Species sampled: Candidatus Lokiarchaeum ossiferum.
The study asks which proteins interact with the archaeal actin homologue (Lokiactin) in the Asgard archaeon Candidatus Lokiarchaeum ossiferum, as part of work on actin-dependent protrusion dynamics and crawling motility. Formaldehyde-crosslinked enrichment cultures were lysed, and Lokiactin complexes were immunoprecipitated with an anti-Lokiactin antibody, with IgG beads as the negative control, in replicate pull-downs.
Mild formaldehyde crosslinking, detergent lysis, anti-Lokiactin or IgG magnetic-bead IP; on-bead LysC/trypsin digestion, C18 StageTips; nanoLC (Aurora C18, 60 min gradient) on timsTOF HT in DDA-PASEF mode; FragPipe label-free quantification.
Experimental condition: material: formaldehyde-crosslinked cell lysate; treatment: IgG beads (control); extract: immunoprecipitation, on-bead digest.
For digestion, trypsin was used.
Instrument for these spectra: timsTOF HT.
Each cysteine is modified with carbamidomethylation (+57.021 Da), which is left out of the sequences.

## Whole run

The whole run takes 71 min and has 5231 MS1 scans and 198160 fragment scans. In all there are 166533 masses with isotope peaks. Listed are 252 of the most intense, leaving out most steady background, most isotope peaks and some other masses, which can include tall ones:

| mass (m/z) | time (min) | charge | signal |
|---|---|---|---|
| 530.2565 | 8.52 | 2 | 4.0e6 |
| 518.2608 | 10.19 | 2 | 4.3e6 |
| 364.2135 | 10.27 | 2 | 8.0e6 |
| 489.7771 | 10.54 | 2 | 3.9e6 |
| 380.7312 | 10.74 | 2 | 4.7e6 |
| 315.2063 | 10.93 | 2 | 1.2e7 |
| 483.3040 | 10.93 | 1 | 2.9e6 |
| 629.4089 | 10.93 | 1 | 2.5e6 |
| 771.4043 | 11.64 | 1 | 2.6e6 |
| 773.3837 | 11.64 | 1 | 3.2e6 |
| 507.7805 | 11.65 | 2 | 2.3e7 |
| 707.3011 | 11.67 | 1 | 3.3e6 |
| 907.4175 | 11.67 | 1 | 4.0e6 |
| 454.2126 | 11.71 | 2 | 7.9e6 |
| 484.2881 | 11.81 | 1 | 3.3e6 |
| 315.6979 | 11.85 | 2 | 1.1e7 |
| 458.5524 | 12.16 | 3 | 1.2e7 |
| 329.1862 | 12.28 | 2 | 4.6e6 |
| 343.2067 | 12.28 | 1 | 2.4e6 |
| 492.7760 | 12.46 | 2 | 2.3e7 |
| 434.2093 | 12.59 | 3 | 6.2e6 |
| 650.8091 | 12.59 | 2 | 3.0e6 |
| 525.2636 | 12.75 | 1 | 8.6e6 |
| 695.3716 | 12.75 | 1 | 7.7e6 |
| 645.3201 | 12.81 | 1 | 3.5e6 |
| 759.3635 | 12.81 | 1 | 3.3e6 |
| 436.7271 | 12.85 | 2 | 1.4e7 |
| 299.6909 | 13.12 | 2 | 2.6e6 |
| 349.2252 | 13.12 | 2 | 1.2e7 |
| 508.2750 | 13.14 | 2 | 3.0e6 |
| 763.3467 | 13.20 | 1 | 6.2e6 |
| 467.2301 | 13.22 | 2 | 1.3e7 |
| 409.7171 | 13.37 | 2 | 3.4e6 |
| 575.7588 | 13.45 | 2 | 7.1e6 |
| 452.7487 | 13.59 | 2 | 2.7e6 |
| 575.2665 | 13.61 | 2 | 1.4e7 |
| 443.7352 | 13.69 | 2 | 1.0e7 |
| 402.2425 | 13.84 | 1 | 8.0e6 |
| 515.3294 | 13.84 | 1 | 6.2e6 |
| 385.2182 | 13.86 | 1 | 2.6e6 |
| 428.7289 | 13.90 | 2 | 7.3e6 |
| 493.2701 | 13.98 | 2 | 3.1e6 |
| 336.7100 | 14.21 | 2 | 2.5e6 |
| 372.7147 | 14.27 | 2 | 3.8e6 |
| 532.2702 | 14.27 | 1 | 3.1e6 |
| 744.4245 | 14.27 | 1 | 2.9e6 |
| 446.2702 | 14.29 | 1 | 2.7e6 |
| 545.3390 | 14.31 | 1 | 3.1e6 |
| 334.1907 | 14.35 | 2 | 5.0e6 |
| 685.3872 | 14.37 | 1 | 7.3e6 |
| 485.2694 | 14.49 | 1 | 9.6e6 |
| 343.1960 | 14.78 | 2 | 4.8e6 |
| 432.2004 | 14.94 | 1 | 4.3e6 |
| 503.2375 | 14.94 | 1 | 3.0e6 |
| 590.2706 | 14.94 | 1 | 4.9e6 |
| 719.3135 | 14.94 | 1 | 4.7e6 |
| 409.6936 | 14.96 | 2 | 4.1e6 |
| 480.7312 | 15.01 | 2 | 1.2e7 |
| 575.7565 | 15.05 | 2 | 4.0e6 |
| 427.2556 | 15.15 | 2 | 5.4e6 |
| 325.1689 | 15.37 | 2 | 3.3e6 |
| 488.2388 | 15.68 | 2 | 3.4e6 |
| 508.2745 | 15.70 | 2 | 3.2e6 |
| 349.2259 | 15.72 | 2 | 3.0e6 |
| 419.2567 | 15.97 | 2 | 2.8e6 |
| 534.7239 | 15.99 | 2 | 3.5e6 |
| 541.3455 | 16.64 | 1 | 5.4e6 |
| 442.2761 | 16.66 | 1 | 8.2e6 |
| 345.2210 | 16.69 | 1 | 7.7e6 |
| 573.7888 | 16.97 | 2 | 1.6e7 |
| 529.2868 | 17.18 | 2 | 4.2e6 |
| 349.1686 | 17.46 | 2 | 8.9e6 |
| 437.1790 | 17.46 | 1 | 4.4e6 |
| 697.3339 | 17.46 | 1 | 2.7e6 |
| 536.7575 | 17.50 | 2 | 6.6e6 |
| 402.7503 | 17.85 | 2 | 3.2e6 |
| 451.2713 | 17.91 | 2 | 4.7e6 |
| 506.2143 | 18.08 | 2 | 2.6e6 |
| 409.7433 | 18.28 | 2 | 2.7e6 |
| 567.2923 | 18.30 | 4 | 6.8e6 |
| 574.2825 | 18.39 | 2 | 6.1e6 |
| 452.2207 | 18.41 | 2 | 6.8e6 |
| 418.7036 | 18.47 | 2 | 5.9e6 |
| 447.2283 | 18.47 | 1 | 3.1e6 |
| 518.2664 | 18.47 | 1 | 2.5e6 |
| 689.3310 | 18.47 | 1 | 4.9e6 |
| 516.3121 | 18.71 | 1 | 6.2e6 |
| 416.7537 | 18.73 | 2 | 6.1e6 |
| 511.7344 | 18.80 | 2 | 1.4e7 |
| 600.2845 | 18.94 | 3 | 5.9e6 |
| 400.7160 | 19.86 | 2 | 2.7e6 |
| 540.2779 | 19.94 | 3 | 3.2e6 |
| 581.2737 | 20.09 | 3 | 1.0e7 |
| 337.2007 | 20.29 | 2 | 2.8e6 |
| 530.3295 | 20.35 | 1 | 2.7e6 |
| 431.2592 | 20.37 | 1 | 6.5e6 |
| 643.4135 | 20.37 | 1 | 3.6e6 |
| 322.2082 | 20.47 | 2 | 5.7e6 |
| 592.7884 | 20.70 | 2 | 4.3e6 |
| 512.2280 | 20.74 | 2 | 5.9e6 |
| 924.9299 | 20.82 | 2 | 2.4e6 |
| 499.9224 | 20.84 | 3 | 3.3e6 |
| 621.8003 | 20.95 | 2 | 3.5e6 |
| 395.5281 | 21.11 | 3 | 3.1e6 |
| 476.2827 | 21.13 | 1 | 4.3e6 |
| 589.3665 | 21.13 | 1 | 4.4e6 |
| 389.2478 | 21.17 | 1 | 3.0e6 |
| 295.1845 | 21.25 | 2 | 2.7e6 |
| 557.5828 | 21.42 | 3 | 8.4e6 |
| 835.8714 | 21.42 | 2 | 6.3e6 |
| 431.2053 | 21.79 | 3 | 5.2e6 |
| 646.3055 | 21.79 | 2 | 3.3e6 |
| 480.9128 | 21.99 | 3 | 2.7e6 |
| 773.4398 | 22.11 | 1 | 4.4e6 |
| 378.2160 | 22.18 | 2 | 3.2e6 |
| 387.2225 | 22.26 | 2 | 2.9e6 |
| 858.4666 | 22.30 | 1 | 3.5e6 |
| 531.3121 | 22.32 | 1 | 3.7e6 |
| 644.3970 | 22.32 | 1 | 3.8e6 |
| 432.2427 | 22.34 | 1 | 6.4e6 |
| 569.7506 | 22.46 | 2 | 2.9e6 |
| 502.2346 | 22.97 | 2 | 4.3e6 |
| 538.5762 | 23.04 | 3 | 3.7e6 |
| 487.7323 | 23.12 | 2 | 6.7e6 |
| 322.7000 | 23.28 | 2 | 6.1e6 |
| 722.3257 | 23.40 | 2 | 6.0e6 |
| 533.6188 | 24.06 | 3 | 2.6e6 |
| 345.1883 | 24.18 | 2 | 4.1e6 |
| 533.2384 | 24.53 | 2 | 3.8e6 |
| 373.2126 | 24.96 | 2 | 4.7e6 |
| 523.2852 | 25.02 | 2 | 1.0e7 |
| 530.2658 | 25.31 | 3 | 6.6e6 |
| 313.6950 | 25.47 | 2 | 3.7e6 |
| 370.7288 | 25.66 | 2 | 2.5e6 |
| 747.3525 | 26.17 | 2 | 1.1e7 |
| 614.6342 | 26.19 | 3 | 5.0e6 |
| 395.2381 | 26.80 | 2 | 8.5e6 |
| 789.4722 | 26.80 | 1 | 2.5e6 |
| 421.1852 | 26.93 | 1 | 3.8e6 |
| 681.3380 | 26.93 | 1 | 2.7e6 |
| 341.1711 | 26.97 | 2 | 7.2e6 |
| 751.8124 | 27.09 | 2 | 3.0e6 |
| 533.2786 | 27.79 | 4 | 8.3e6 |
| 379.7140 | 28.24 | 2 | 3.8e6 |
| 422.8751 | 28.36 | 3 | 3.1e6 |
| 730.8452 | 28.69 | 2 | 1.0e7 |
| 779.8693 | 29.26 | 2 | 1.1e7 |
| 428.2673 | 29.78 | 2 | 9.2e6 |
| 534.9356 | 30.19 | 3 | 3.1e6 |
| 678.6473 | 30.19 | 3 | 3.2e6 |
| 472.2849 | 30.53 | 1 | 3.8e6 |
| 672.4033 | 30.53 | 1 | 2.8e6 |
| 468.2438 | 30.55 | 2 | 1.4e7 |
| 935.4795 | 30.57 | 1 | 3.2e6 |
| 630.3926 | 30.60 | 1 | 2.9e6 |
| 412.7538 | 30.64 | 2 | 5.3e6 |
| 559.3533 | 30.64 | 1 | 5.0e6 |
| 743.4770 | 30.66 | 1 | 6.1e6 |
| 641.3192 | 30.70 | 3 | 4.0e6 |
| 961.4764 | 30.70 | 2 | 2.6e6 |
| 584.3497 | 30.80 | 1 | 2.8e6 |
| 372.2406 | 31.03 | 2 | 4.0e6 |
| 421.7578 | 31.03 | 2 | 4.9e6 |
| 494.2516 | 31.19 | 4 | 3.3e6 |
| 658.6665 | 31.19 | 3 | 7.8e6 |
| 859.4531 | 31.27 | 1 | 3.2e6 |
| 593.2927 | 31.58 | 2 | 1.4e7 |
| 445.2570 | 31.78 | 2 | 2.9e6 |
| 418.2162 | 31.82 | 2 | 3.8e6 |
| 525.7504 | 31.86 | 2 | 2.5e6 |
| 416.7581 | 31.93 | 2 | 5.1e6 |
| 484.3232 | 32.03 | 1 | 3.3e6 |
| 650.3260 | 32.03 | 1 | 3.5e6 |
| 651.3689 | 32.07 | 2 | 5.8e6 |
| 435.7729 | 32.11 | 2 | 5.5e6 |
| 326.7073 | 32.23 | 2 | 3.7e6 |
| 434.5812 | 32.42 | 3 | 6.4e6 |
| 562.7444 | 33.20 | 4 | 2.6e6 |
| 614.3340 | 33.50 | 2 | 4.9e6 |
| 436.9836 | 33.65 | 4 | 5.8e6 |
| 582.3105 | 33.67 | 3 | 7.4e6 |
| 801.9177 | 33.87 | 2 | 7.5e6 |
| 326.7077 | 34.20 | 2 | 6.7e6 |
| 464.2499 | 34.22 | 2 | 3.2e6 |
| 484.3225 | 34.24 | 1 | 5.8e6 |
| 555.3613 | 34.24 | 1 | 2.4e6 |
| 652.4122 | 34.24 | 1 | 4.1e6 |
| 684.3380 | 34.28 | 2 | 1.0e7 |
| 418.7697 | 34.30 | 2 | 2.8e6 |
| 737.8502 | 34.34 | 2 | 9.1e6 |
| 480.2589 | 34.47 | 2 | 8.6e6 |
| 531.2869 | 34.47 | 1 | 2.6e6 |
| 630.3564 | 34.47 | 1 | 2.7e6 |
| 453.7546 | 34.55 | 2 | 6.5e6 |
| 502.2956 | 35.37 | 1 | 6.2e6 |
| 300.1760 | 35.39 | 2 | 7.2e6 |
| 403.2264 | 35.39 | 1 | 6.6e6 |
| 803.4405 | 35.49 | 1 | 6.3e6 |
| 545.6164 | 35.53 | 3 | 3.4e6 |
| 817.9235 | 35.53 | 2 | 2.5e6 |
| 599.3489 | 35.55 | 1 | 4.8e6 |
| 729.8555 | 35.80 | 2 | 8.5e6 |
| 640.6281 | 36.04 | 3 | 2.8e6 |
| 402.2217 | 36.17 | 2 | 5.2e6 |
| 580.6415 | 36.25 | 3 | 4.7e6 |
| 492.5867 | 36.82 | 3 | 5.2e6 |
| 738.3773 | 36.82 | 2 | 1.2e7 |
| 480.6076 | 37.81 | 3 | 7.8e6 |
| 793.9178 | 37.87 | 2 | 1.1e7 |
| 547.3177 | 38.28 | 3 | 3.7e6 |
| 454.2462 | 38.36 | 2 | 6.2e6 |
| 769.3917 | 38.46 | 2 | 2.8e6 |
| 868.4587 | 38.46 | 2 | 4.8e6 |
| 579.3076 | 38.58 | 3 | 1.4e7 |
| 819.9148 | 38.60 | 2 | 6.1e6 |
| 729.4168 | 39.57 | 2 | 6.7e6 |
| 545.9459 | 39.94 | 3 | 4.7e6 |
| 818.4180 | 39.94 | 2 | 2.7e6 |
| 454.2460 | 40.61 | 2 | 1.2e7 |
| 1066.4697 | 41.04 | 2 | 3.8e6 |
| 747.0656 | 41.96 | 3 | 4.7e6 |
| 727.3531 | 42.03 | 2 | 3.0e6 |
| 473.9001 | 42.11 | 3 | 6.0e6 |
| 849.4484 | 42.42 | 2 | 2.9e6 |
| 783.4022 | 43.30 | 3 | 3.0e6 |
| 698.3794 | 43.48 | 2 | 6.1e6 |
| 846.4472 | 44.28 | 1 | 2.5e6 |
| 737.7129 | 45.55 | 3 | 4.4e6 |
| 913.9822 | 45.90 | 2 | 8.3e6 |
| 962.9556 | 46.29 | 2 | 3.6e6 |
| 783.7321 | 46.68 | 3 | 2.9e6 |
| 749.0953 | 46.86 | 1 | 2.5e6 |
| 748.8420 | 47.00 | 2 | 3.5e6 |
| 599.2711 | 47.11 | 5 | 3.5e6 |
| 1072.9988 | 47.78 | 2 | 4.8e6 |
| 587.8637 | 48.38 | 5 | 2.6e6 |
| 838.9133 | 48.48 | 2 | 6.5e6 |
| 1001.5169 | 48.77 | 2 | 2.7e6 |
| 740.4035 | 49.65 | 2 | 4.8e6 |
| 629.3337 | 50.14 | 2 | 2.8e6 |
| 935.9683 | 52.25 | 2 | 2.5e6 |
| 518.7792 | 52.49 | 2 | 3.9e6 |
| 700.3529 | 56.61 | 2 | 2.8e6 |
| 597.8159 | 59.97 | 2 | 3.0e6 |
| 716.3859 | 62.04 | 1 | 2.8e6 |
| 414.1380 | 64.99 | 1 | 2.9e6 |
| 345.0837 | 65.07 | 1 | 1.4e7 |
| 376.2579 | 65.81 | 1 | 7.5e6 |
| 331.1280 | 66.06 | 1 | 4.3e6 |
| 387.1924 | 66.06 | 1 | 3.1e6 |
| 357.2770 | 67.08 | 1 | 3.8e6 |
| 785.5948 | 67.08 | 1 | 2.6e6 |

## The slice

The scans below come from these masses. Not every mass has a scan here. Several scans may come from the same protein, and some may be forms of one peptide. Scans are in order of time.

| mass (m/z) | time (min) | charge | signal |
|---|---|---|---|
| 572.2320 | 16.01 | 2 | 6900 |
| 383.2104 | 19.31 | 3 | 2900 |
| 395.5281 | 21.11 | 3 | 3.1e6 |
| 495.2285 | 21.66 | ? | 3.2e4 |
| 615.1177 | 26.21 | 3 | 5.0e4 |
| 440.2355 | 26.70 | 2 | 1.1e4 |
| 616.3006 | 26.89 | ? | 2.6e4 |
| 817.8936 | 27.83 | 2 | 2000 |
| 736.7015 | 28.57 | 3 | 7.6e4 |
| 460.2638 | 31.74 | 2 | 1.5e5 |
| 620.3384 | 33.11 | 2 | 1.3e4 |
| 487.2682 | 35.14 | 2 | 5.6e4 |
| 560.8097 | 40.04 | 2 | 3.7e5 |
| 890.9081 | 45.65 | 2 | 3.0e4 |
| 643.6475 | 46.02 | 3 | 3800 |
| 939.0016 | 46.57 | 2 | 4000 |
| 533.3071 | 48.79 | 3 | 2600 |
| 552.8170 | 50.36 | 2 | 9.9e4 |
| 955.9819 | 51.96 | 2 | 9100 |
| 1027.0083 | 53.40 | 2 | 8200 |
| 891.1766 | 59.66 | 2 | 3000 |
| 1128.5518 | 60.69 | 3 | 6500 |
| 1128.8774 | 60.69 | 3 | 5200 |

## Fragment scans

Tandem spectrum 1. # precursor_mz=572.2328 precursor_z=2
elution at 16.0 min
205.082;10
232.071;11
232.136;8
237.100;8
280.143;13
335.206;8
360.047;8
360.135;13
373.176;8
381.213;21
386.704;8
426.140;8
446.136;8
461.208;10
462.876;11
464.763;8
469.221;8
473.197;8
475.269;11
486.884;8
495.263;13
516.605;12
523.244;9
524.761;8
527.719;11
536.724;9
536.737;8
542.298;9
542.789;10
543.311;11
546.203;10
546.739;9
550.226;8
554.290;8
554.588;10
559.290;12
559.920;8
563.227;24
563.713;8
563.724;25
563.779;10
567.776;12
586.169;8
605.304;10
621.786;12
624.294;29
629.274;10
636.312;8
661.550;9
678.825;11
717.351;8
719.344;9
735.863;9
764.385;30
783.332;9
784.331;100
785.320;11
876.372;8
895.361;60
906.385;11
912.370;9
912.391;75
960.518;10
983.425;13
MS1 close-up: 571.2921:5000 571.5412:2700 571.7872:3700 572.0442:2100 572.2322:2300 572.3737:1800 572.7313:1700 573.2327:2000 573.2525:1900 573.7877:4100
Identified fragments:
| m/z | ion |
|---|---|
| 232.07 | b2 |
| 360.14 | b3 |
| 381.21 | y3 |
| 495.26 | y4 |
| 563.23 | parent-H2O(2+) |
| 563.71 | parent-NH3(2+) |
| 563.72 | parent-H2O(2+) isotope |
| 624.29 | y5 |
| 784.33 | y6 |
| 895.36 | y7-NH3 |
| 912.39 | y7 |
| 983.43 | y8 |
ID: CAQCENSFK (confident, 99%)
Protein: N-acetyltransferase domain-containing protein (NEF87_002630, A0ABY6HS57)

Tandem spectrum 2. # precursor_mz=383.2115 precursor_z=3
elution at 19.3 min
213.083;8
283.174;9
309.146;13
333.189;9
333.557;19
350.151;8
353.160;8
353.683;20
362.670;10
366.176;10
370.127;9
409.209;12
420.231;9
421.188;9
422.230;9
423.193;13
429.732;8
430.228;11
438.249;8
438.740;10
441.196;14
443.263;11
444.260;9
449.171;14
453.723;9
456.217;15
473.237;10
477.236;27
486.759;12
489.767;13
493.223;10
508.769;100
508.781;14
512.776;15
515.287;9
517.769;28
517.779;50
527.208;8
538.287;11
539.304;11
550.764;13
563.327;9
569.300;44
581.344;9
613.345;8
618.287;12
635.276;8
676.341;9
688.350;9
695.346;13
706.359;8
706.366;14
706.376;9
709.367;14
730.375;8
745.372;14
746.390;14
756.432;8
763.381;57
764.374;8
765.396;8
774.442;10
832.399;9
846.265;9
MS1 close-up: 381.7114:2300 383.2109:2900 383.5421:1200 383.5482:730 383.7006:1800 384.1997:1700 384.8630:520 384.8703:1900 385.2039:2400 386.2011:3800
Identified fragments: none
ID: no confident match

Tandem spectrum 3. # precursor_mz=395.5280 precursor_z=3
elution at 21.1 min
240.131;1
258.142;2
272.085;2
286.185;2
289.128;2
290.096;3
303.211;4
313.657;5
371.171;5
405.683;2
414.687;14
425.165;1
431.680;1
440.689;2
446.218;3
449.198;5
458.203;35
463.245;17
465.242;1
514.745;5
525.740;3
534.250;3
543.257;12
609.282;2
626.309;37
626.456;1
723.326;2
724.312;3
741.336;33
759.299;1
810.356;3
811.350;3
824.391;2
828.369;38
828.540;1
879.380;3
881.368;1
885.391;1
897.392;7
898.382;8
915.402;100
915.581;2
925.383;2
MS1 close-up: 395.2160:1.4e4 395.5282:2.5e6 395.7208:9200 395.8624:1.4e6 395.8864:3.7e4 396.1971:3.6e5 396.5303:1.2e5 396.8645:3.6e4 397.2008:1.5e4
Identified fragments: none
ID: none found

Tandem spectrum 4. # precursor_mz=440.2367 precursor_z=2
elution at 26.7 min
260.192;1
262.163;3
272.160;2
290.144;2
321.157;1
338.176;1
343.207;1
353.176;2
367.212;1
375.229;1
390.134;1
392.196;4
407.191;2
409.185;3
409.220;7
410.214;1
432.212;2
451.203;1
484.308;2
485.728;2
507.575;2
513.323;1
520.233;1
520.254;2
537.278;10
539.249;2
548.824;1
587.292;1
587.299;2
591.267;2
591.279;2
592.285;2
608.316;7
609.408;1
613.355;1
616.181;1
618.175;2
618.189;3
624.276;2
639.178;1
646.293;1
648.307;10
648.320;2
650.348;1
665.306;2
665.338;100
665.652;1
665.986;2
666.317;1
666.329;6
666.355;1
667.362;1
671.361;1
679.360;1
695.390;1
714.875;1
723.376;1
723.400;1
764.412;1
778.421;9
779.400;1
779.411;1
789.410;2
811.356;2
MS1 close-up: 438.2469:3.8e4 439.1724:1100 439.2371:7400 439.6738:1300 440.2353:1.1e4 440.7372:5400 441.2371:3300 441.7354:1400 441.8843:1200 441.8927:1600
Identified fragments:
| m/z | ion |
|---|---|
| 272.16 | b3 |
| 392.20 | y3-NH3 |
| 409.22 | y3 |
| 520.25 | y4-NH3 |
| 537.28 | y4 |
| 608.32 | y5 |
| 648.31 | y6-NH3 |
| 665.34 | y6 |
| 778.42 | y7 |
ID: TLGAQFSR (confident, 99%)
Protein: GTP-binding protein (NEF87_005026, A0ABY6HZJ3)

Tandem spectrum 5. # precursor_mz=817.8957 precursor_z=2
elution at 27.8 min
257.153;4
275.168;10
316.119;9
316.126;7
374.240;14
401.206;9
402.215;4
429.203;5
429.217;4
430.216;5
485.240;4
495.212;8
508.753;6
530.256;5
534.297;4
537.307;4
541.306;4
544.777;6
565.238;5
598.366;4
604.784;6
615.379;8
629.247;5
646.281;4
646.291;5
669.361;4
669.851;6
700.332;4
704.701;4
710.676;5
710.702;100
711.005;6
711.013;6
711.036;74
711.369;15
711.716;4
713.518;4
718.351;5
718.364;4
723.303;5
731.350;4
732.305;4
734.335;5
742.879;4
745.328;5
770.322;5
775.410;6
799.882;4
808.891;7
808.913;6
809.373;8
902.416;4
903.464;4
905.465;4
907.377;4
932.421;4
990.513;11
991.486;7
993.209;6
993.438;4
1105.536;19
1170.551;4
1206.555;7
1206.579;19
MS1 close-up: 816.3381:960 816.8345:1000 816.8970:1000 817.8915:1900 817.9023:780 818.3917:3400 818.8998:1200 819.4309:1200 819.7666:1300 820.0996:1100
Identified fragments:
| m/z | ion |
|---|---|
| 275.17 | y2 |
| 316.13 | b3 |
| 374.24 | y3 |
| 429.20 | b4 |
| 530.26 | b5 |
| 598.37 | y5-NH3 |
| 615.38 | y5 |
| 732.31 | b7 |
| 775.41 | y6 |
| 808.89 | parent-H2O(2+) |
| 809.37 | parent-NH3(2+) |
| 903.46 | y7 |
| 990.51 | y8 |
| 1105.54 | y9 |
| 1206.58 | y10 |
ID: SNNLTDSQCQLVQK (confident, 99%)
Protein: Uncharacterized protein (NEF87_002034, A0ABY6HTH4)

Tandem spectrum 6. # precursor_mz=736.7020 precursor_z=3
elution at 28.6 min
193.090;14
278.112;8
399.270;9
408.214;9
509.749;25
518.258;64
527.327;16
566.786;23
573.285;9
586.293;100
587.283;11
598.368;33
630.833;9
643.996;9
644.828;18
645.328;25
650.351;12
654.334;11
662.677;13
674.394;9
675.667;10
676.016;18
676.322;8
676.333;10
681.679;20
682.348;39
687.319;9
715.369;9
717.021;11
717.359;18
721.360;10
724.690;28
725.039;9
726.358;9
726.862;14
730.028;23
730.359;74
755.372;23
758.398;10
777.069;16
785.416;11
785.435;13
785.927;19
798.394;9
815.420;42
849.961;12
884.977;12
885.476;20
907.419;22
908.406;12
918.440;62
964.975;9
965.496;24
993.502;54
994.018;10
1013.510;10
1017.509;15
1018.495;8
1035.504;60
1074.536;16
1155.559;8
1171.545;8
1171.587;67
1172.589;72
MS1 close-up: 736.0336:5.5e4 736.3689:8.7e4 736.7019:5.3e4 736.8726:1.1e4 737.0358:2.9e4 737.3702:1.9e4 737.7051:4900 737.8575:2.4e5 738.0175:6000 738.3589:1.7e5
Identified fragments: none
ID: unknown

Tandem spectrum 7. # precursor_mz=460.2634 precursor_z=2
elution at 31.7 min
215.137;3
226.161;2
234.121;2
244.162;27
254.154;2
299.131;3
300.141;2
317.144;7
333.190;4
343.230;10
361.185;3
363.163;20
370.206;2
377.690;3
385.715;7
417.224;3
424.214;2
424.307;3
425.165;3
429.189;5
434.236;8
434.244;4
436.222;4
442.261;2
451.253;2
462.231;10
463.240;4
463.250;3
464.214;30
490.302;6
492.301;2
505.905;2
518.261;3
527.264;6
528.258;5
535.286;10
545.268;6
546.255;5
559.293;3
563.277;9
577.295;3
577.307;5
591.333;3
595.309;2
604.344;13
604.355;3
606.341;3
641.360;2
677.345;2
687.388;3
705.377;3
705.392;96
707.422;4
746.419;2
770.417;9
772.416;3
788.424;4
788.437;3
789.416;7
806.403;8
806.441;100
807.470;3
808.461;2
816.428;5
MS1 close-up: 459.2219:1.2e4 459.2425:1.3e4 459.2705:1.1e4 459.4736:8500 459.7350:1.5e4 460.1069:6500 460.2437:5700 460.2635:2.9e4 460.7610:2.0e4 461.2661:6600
Identified fragments:
| m/z | ion |
|---|---|
| 215.14 | b2 |
| 244.16 | y2 |
| 299.13 | internal-TTN-H2O |
| 317.14 | internal-TTN |
| 343.23 | y3 |
| 361.19 | internal-NFV |
| 363.16 | internal-TNF |
| 451.25 | parent-H2O(2+) |
| 462.23 | internal-TNFV |
| 464.21 | internal-TTNF |
| 490.30 | y4 |
| 559.29 | b5-H2O |
| 577.30 | b5 |
| 604.34 | y5 |
| 687.39 | y6-H2O |
| 705.39 | y6 |
| 788.44 | y7-H2O |
| 789.42 | y7-NH3 |
| 806.44 | y7 |
ID: ITTNFVPK (confident, 99%)
Protein: Exosome complex component Rrp42 (NEF87_002549, A0ABY6HUP0)

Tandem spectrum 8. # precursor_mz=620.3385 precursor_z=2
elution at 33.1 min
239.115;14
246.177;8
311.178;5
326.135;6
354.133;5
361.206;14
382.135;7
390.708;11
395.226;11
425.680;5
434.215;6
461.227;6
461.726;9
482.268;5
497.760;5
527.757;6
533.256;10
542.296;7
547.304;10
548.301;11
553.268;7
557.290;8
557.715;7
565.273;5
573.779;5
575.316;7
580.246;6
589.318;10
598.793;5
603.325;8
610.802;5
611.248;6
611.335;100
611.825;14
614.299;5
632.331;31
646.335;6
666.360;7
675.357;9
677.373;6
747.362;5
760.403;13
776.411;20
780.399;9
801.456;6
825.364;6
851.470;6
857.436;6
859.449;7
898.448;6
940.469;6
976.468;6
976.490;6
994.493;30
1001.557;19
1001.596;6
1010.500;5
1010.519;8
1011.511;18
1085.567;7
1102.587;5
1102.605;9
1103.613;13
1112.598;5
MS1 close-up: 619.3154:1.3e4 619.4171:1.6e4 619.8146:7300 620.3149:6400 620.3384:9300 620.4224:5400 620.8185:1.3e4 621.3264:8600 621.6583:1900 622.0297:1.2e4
Identified fragments:
| m/z | ion |
|---|---|
| 239.12 | b2 |
| 246.18 | y2 |
| 361.21 | y3 |
| 390.71 | b7(2+) |
| 497.76 | b9(2+) |
| 553.27 | b5 |
| 557.29 | y5-NH3 |
| 611.34 | parent-H2O(2+) |
| 611.83 | parent-NH3(2+) |
| 666.36 | b6 |
| 780.40 | b7 |
| 801.46 | y7 |
| 976.49 | b9-H2O |
| 994.49 | b9 |
| 1001.56 | y9 |
| 1085.57 | y10-NH3 |
| 1102.61 | y10 |
ID: HTSLNLNVDVK (confident, 99%)
Protein: Carboxypeptidase regulatory-like domain-containing protein (NEF87_005053, A0ABY6HZG1)
Probable co-eluting peptide: VEAYTQICVR (2+, m/z 619.82): y3 434.22, y4 547.30, y5 675.36, y6 776.41

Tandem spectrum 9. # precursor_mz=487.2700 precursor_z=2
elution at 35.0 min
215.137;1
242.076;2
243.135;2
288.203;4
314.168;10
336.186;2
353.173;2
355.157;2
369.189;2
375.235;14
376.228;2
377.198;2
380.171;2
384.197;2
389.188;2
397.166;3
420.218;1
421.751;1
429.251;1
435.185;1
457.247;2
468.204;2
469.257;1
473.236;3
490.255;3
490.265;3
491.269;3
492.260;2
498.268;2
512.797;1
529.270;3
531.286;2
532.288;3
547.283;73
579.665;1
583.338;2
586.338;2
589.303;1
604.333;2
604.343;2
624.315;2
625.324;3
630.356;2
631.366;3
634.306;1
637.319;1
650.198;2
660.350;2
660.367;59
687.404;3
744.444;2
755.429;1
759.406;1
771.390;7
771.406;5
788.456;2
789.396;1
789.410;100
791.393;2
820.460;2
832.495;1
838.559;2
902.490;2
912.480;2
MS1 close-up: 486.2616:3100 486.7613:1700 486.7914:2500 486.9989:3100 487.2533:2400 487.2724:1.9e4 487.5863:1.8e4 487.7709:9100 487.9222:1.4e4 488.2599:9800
Identified fragments:
| m/z | ion |
|---|---|
| 243.14 | internal-IE |
| 288.20 | y2 |
| 314.17 | b3 |
| 375.24 | y3 |
| 473.24 | y4-NH3 |
| 490.27 | y4 |
| 529.27 | y5-H2O |
| 547.28 | y5 |
| 660.37 | y6 |
| 771.41 | y7-H2O |
| 789.41 | y7 |
| 902.49 | y8 |
ID: AIEIGDSLR (confident, 99%)
Protein: Exosome complex component Rrp42 (NEF87_002549, A0ABY6HUP0)

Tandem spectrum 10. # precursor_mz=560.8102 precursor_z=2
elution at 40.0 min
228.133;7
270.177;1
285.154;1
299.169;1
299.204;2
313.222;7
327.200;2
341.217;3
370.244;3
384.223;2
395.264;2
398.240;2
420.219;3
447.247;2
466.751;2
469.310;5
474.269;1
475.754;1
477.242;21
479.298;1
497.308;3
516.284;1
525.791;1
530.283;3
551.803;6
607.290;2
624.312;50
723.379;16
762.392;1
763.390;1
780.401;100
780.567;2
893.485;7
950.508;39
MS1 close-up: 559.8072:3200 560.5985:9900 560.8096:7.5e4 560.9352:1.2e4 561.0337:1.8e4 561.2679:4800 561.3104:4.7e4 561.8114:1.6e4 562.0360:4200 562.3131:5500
Identified fragments: none
ID: not identified

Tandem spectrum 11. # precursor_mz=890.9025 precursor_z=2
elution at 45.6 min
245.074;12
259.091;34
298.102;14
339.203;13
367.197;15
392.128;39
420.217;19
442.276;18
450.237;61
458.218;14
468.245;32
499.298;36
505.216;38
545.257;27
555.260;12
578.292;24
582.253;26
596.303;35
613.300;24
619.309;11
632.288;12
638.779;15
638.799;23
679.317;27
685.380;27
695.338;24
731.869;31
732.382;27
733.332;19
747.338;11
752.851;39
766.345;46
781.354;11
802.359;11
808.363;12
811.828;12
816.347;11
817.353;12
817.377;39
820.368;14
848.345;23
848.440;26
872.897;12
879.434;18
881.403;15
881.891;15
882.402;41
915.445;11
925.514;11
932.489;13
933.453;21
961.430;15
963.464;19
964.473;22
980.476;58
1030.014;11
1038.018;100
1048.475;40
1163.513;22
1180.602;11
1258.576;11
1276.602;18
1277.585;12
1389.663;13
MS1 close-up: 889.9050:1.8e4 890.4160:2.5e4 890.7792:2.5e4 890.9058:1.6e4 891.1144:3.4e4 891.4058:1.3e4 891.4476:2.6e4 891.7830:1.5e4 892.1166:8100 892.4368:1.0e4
Identified fragments:
| m/z | ion |
|---|---|
| 245.07 | internal-DE |
| 259.09 | y2-H2O |
| 392.13 | y3 |
| 458.22 | b4 |
| 505.22 | y4 |
| 545.26 | b5 |
| 582.25 | b11(2+) |
| 632.29 | b6 |
| 638.80 | b12(2+) |
| 695.34 | b13(2+) |
| 733.33 | b7 |
| 752.85 | b14(2+) |
| 802.36 | b8-H2O |
| 808.36 | b15-H2O(2+) |
| 817.38 | b15(2+) |
| 820.37 | b8 |
| 848.35 | y7 |
| 881.89 | parent-H2O(2+) |
| 882.40 | parent-NH3(2+) |
| 915.45 | b9-H2O |
| 933.45 | b9 |
| 961.43 | y8 |
| 1048.48 | b10 |
| 1163.51 | b11 |
| 1258.58 | b12-H2O |
| 1276.60 | b12 |
| 1389.66 | b13 |
ID: AKEESSTSLDDLLDEE (confident, 99%)
Protein: Carboxypeptidase regulatory-like domain-containing protein (NEF87_005053, A0ABY6HZG1)

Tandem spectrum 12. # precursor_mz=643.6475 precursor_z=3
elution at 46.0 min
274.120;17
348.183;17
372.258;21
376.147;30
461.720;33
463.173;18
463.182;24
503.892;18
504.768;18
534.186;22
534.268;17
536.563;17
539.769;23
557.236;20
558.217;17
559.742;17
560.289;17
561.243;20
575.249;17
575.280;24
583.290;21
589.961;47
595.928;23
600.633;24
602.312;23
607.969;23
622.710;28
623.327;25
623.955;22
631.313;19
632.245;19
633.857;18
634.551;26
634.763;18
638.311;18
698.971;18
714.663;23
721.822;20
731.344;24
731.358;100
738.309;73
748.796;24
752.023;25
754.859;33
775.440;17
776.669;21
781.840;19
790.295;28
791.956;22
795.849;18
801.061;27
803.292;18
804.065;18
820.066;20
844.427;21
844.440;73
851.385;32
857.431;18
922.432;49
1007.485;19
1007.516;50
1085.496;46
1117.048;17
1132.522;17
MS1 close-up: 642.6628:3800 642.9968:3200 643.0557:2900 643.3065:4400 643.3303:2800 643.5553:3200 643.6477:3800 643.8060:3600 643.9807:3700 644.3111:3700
Identified fragments:
| m/z | ion |
|---|---|
| 372.26 | y3 |
| 376.15 | b3 |
| 463.18 | b4 |
| 539.77 | y9(2+) |
| 575.25 | internal-PDSFQ |
| 602.31 | y5 |
| 731.36 | y6 |
| 738.31 | b6 |
| 844.44 | y7 |
| 851.39 | b7 |
| 922.43 | b8 |
| 1007.52 | y8 |
| 1085.50 | b9 |
ID: YPDSFQLAYLEDDPKK (fairly confident, 95%)
Protein: N-acetyltransferase domain-containing protein (NEF87_002630, A0ABY6HS57)

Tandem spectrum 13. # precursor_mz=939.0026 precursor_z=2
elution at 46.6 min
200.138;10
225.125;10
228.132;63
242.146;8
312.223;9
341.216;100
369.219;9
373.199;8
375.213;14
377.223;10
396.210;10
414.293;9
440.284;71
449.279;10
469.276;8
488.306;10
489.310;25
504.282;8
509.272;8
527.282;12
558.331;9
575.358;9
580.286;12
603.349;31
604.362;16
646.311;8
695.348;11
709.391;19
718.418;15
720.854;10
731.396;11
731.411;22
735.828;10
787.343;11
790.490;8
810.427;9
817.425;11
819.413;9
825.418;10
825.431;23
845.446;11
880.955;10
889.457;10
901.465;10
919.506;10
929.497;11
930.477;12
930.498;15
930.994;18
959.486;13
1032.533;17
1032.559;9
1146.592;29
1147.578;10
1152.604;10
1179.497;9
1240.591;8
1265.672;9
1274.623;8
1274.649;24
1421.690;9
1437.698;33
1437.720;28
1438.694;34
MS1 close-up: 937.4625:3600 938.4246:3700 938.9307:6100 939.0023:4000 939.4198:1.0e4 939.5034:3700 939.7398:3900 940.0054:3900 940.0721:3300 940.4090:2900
Identified fragments:
| m/z | ion |
|---|---|
| 200.14 | a2 |
| 228.13 | b2 |
| 341.22 | b3 |
| 440.28 | b4 |
| 488.31 | y4 |
| 504.28 | internal-QLVY |
| 603.35 | b5 |
| 718.42 | y6 |
| 731.41 | b6 |
| 825.43 | y14(2+) |
| 845.45 | b7 |
| 880.96 | y15-NH3(2+) |
| 889.46 | y15(2+) |
| 901.47 | y8-NH3 |
| 930.48 | parent-NH3(2+) |
| 959.49 | b8 |
| 1032.53 | y9 |
| 1146.59 | y10 |
| 1274.65 | y11 |
| 1437.70 | y12 |
| 1438.69 | y12 isotope |
ID: VQLVYQNNAEMVIVEK (confident, 99%)
Protein: Carboxypeptidase regulatory-like domain-containing protein (NEF87_005053, A0ABY6HZG1)

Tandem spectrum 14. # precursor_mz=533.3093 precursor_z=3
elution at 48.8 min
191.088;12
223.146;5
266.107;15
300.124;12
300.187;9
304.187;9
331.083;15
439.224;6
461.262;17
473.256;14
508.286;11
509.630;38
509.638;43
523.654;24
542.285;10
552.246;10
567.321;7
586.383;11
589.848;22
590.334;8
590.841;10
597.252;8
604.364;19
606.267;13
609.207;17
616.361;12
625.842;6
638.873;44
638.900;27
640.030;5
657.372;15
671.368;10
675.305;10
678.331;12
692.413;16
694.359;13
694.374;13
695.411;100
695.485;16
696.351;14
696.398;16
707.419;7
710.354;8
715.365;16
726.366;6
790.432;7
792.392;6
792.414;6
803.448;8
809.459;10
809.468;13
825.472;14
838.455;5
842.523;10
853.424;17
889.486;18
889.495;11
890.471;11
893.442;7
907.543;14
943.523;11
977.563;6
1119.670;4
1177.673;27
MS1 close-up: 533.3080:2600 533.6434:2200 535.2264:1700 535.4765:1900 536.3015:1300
Identified fragments:
| m/z | ion |
|---|---|
| 461.26 | y3-NH3 |
| 508.29 | b5 |
| 509.63 | y13(3+) |
| 638.87 | y11(2+) |
| 692.41 | b7 |
| 694.36 | y5 |
| 695.41 | y12(2+) |
| 790.43 | y6-NH3 |
| 889.49 | y7-NH3 |
| 977.56 | y8 |
| 1177.67 | y10 |
ID: AHLVSLAVLSEFRR (confident, 99%)
Protein: N-acetyltransferase domain-containing protein (NEF87_002630, A0ABY6HS57)

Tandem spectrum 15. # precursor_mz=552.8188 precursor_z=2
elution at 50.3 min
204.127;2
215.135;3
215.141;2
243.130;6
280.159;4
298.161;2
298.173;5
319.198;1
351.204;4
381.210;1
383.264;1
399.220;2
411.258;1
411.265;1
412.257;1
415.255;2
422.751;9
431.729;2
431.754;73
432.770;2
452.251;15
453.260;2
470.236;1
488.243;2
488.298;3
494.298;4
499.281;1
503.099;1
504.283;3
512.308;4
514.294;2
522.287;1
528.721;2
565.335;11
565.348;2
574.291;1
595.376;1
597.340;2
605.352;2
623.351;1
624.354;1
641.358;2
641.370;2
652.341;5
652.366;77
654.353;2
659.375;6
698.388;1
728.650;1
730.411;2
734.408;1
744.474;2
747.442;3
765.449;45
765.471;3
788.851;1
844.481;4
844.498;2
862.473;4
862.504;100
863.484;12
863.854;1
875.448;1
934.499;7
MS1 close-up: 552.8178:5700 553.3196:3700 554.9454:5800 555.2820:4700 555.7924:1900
Identified fragments:
| m/z | ion |
|---|---|
| 215.14 | a2 |
| 351.20 | y3 |
| 411.26 | internal-IPLS |
| 415.26 | internal-LSIT |
| 422.75 | y8-H2O(2+) |
| 431.75 | y8(2+) |
| 452.25 | y4 |
| 488.30 | y9(2+) |
| 512.31 | internal-PLSIT |
| 522.29 | b5-H2O |
| 565.34 | y5 |
| 652.37 | y6 |
| 659.38 | internal-PLSITF |
| 747.44 | y7-H2O |
| 765.45 | y7 |
| 844.50 | y8-H2O |
| 862.50 | y8 |
ID: EIPLSITFGK (confident, 99%)
Protein: Exosome complex component Rrp42 (NEF87_002549, A0ABY6HUP0)

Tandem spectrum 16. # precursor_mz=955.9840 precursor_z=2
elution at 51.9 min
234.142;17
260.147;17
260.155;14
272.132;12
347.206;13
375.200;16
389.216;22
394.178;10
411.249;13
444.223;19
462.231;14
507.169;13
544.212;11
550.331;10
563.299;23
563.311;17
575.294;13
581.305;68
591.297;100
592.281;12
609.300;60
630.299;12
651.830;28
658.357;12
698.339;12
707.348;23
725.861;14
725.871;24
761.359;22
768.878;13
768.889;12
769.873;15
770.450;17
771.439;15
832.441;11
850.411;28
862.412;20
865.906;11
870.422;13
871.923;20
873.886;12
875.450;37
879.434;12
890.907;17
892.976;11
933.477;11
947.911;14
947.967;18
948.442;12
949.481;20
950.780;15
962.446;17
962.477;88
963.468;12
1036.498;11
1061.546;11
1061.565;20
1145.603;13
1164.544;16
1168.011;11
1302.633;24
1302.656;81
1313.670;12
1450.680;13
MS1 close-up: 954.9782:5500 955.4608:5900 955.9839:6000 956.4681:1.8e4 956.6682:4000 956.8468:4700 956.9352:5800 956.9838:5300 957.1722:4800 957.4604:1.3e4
Identified fragments:
| m/z | ion |
|---|---|
| 347.21 | a4 |
| 375.20 | b4 |
| 444.22 | b5-H2O |
| 462.23 | b5 |
| 581.31 | a6 |
| 591.30 | b6-H2O |
| 609.30 | b6 |
| 651.83 | y13(2+) |
| 761.36 | y7-NH3 |
| 768.88 | y15(2+) |
| 850.41 | b9 |
| 862.41 | y17-NH3(2+) |
| 875.45 | y8 |
| 949.48 | b10 |
| 962.48 | y9 |
| 1036.50 | b11 |
| 1061.55 | y10 |
| 1302.66 | y13 |
ID: GLGFSFPGSVSPNDSTTLK (fairly confident, 90%)
Protein: N-acetyltransferase domain-containing protein (NEF87_002630, A0ABY6HS57)

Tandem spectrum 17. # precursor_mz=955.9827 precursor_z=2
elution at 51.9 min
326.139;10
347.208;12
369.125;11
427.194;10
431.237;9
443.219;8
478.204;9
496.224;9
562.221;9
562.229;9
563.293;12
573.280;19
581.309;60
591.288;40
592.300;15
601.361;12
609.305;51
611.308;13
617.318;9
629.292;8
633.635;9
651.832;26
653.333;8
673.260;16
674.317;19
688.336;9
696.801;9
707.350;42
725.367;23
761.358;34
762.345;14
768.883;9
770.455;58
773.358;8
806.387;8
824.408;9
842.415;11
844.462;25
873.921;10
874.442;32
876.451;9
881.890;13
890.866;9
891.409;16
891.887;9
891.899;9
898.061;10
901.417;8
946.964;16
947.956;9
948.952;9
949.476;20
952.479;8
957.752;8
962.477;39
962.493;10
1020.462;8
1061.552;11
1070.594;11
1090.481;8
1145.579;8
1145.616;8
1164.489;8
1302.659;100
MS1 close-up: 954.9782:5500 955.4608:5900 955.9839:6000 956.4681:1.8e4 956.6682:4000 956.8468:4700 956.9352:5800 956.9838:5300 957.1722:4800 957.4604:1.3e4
Same precursor as scan 16 and at about the same time. Shared peaks include scan 16's b6, b10, y9, y10, y13, y13(2+) and y15(2+).
Identified fragments:
| m/z | ion |
|---|---|
| 581.31 | a6 |
| 609.31 | b6 |
| 651.83 | y13(2+) |
| 725.37 | y14(2+) |
| 768.88 | y15(2+) |
| 842.42 | y16(2+) |
| 949.48 | b10 |
| 962.48 | y9 |
| 1061.55 | y10 |
| 1302.66 | y13 |
ID: GLGFSFPGSVSPNDSTTLK (fairly confident, 90%)
Protein: N-acetyltransferase domain-containing protein (NEF87_002630, A0ABY6HS57)

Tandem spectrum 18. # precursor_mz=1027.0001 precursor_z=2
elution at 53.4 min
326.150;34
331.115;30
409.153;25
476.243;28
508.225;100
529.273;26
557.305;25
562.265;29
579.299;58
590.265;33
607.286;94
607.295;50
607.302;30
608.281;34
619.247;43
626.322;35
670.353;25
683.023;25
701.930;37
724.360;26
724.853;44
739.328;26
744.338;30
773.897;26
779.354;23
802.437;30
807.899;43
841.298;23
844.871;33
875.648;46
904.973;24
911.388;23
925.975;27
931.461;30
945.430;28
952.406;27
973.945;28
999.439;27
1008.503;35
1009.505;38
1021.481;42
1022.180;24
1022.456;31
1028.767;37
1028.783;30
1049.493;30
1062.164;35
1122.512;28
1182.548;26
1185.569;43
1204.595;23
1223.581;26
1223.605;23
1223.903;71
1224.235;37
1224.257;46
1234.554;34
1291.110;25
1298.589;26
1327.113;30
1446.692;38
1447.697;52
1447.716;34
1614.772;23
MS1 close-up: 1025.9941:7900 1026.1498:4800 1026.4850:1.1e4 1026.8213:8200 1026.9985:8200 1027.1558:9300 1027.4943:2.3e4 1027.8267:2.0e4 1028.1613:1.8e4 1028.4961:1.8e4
Identified fragments:
| m/z | ion |
|---|---|
| 409.15 | b3 |
| 508.23 | b4 |
| 590.27 | b5-NH3 |
| 607.30 | b5 |
| 931.46 | b8 |
| 952.41 | y8 |
| 1122.51 | y10 |
| 1446.69 | y13 |
| 1447.70 | y13 isotope |
ID: YMNVVPLNGLYNPQMGDK (fairly confident, 90%)
Protein: Exosome complex component Rrp4 (rrp4, A0ABY6HS72)

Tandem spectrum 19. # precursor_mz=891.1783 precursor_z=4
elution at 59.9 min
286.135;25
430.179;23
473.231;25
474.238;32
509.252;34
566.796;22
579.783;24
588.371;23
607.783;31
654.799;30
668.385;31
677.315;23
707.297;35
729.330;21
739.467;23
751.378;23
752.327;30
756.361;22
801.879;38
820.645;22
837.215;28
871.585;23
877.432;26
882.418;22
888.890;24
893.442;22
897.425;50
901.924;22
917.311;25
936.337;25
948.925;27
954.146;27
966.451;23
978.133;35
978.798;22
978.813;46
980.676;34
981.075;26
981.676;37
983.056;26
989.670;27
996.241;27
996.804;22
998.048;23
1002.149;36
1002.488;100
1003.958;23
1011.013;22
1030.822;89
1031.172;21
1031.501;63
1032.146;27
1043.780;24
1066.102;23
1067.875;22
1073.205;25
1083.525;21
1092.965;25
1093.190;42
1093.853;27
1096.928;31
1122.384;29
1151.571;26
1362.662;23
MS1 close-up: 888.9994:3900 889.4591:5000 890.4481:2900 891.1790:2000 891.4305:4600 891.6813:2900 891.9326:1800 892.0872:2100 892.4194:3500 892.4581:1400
Identified fragments: none
ID: unassigned

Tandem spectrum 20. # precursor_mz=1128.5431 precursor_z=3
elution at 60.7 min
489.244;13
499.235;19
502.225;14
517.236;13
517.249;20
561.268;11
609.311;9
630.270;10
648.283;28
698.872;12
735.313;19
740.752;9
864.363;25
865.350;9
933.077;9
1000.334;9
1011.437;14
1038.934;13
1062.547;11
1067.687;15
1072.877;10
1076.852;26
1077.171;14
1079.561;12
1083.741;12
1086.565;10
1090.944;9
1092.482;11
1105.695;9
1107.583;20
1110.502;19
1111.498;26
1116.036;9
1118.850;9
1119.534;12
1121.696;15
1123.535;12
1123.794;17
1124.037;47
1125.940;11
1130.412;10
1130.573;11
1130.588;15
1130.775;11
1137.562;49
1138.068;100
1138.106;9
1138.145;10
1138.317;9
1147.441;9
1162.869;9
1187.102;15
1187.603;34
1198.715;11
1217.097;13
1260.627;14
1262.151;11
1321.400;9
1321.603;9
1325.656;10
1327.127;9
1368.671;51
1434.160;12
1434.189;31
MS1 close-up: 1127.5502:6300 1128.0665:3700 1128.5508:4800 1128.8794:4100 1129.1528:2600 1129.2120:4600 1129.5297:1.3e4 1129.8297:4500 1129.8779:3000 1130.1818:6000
Identified fragments:
| m/z | ion |
|---|---|
| 499.24 | b5-H2O |
| 517.25 | b5 |
| 630.27 | b6-H2O |
| 648.28 | b6 |
| 735.31 | b7 |
| 864.36 | b8 |
| 1011.44 | b9 |
| 1092.48 | b10-H2O |
| 1110.50 | b10 |
| 1137.56 | y21(2+) |
| 1138.07 | y21(2+) isotope |
| 1187.10 | y22(2+) |
| 1187.60 | y22(2+) isotope |
| 1260.63 | y23(2+) |
| 1368.67 | y25(2+) |
| 1434.19 | y26(2+) |
ID: GVCTVMSEFVPIASSM[Oxidation]FEPGRPGEDSIQLAR (tentative, 55%); alternatively something unlisted (tentative, 45%)
Protein: Exosome complex component Rrp42 (NEF87_002549, A0ABY6HUP0), if the peptide is right

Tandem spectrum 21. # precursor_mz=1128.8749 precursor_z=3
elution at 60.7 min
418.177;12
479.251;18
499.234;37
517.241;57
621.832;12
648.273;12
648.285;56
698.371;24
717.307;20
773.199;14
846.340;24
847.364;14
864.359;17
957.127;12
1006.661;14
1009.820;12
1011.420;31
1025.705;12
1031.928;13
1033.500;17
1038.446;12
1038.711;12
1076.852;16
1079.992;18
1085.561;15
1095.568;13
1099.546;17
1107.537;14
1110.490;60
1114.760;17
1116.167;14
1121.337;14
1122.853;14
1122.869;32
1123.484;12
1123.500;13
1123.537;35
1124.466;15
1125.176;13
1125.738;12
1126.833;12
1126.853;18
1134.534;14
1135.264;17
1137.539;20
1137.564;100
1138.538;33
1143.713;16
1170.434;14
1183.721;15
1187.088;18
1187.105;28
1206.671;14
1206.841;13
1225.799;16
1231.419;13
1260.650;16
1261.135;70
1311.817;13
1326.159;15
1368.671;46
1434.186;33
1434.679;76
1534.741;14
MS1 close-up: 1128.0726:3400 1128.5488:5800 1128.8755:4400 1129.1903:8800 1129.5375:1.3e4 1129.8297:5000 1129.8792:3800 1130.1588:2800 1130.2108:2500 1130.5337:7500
Identified fragments:
| m/z | ion |
|---|---|
| 418.18 | b4 |
| 499.23 | b5-H2O |
| 517.24 | b5 |
| 648.29 | b6 |
| 698.37 | y13(2+) |
| 717.31 | b7-H2O |
| 846.34 | b8-H2O |
| 864.36 | b8 |
| 1011.42 | b9 |
| 1085.56 | y10 |
| 1110.49 | b10 |
| 1122.87 | parent-NH3(3+) |
| 1137.56 | y21(2+) |
| 1187.11 | y22(2+) |
| 1368.67 | y25(2+) |
| 1434.19 | y26(2+) |
| 1434.68 | y26(2+) isotope |
ID: GVCTVMSEFVPIASSM[Oxidation]FEPGRPGEDSIQLAR as its M+1 isotope (leaning, 70%); alternatively GVCTVMSEFVP[Oxidation]IASSMFEPGRPGEDSIQLAR as its M+1 isotope (doubtful, 15%); alternatively GVCTVMSEFVPIASSMFEP[Oxidation]GRPGEDSIQLAR as its M+1 isotope (doubtful, 5%)
These differ only in where the modification sits.
Protein: Exosome complex component Rrp42 (NEF87_002549, A0ABY6HUP0)

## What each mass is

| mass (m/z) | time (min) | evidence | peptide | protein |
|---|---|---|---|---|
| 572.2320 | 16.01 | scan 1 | CAQCENSFK | N-acetyltransferase domain-containing protein (A0ABY6HS57) |
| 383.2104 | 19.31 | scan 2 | unassigned | - |
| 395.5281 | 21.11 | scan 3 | unassigned | - |
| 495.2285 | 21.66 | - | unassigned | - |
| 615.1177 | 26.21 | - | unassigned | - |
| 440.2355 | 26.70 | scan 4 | TLGAQFSR | GTP-binding protein (A0ABY6HZJ3) |
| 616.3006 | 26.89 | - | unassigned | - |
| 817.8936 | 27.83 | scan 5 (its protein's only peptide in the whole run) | SNNLTDSQCQLVQK | Uncharacterized protein (A0ABY6HTH4) (rests on one peptide) |
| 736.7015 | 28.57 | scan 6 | unassigned | - |
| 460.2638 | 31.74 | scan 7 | ITTNFVPK | Exosome complex component Rrp42 (A0ABY6HUP0) |
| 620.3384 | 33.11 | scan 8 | HTSLNLNVDVK | Carboxypeptidase regulatory-like domain-containing protein (A0ABY6HZG1) |
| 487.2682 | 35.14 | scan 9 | AIEIGDSLR | Exosome complex component Rrp42 (A0ABY6HUP0) |
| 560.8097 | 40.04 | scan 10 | unassigned | - |
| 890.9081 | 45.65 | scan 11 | AKEESSTSLDDLLDEE | Carboxypeptidase regulatory-like domain-containing protein (A0ABY6HZG1) |
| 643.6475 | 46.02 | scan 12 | YPDSFQLAYLEDDPKK | N-acetyltransferase domain-containing protein (A0ABY6HS57) |
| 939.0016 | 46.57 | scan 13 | VQLVYQNNAEMVIVEK | Carboxypeptidase regulatory-like domain-containing protein (A0ABY6HZG1) |
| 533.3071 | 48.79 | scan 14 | AHLVSLAVLSEFRR | N-acetyltransferase domain-containing protein (A0ABY6HS57) |
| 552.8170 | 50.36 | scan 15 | EIPLSITFGK | Exosome complex component Rrp42 (A0ABY6HUP0) |
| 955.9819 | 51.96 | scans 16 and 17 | GLGFSFPGSVSPNDSTTLK | N-acetyltransferase domain-containing protein (A0ABY6HS57) |
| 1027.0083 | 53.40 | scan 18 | YMNVVPLNGLYNPQMGDK | rrp4 |
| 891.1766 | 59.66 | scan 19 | unassigned | - |
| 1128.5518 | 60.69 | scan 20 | GVCTVMSEFVPIASSM[Oxidation]FEPGRPGEDSIQLAR (uncertain) | Exosome complex component Rrp42 (A0ABY6HUP0), if the peptide is right |
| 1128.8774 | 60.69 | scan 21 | GVCTVMSEFVPIASSM[Oxidation]FEPGRPGEDSIQLAR as its M+1 isotope (site uncertain) | Exosome complex component Rrp42 (A0ABY6HUP0) |

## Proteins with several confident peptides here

- Scans 1, 12, 14, 16 and 17: 4 peptides of N-acetyltransferase domain-containing protein (NEF87_002630, A0ABY6HS57). These scans cover residues 46-61, 85-98 and 209-236 of its 247 residues.
- Scans 7, 9, 15 and 21: 4 peptides of Exosome complex component Rrp42 (NEF87_002549, A0ABY6HUP0). These scans cover residues 38-45, 78-108, 190-199 and 253-261 of its 274 residues. Scan 20 may belong here too.
- Scans 8, 11 and 13: 3 peptides of Carboxypeptidase regulatory-like domain-containing protein (NEF87_005053, A0ABY6HZG1). These scans cover residues 823-849 and 1288-1303 of its 1303 residues.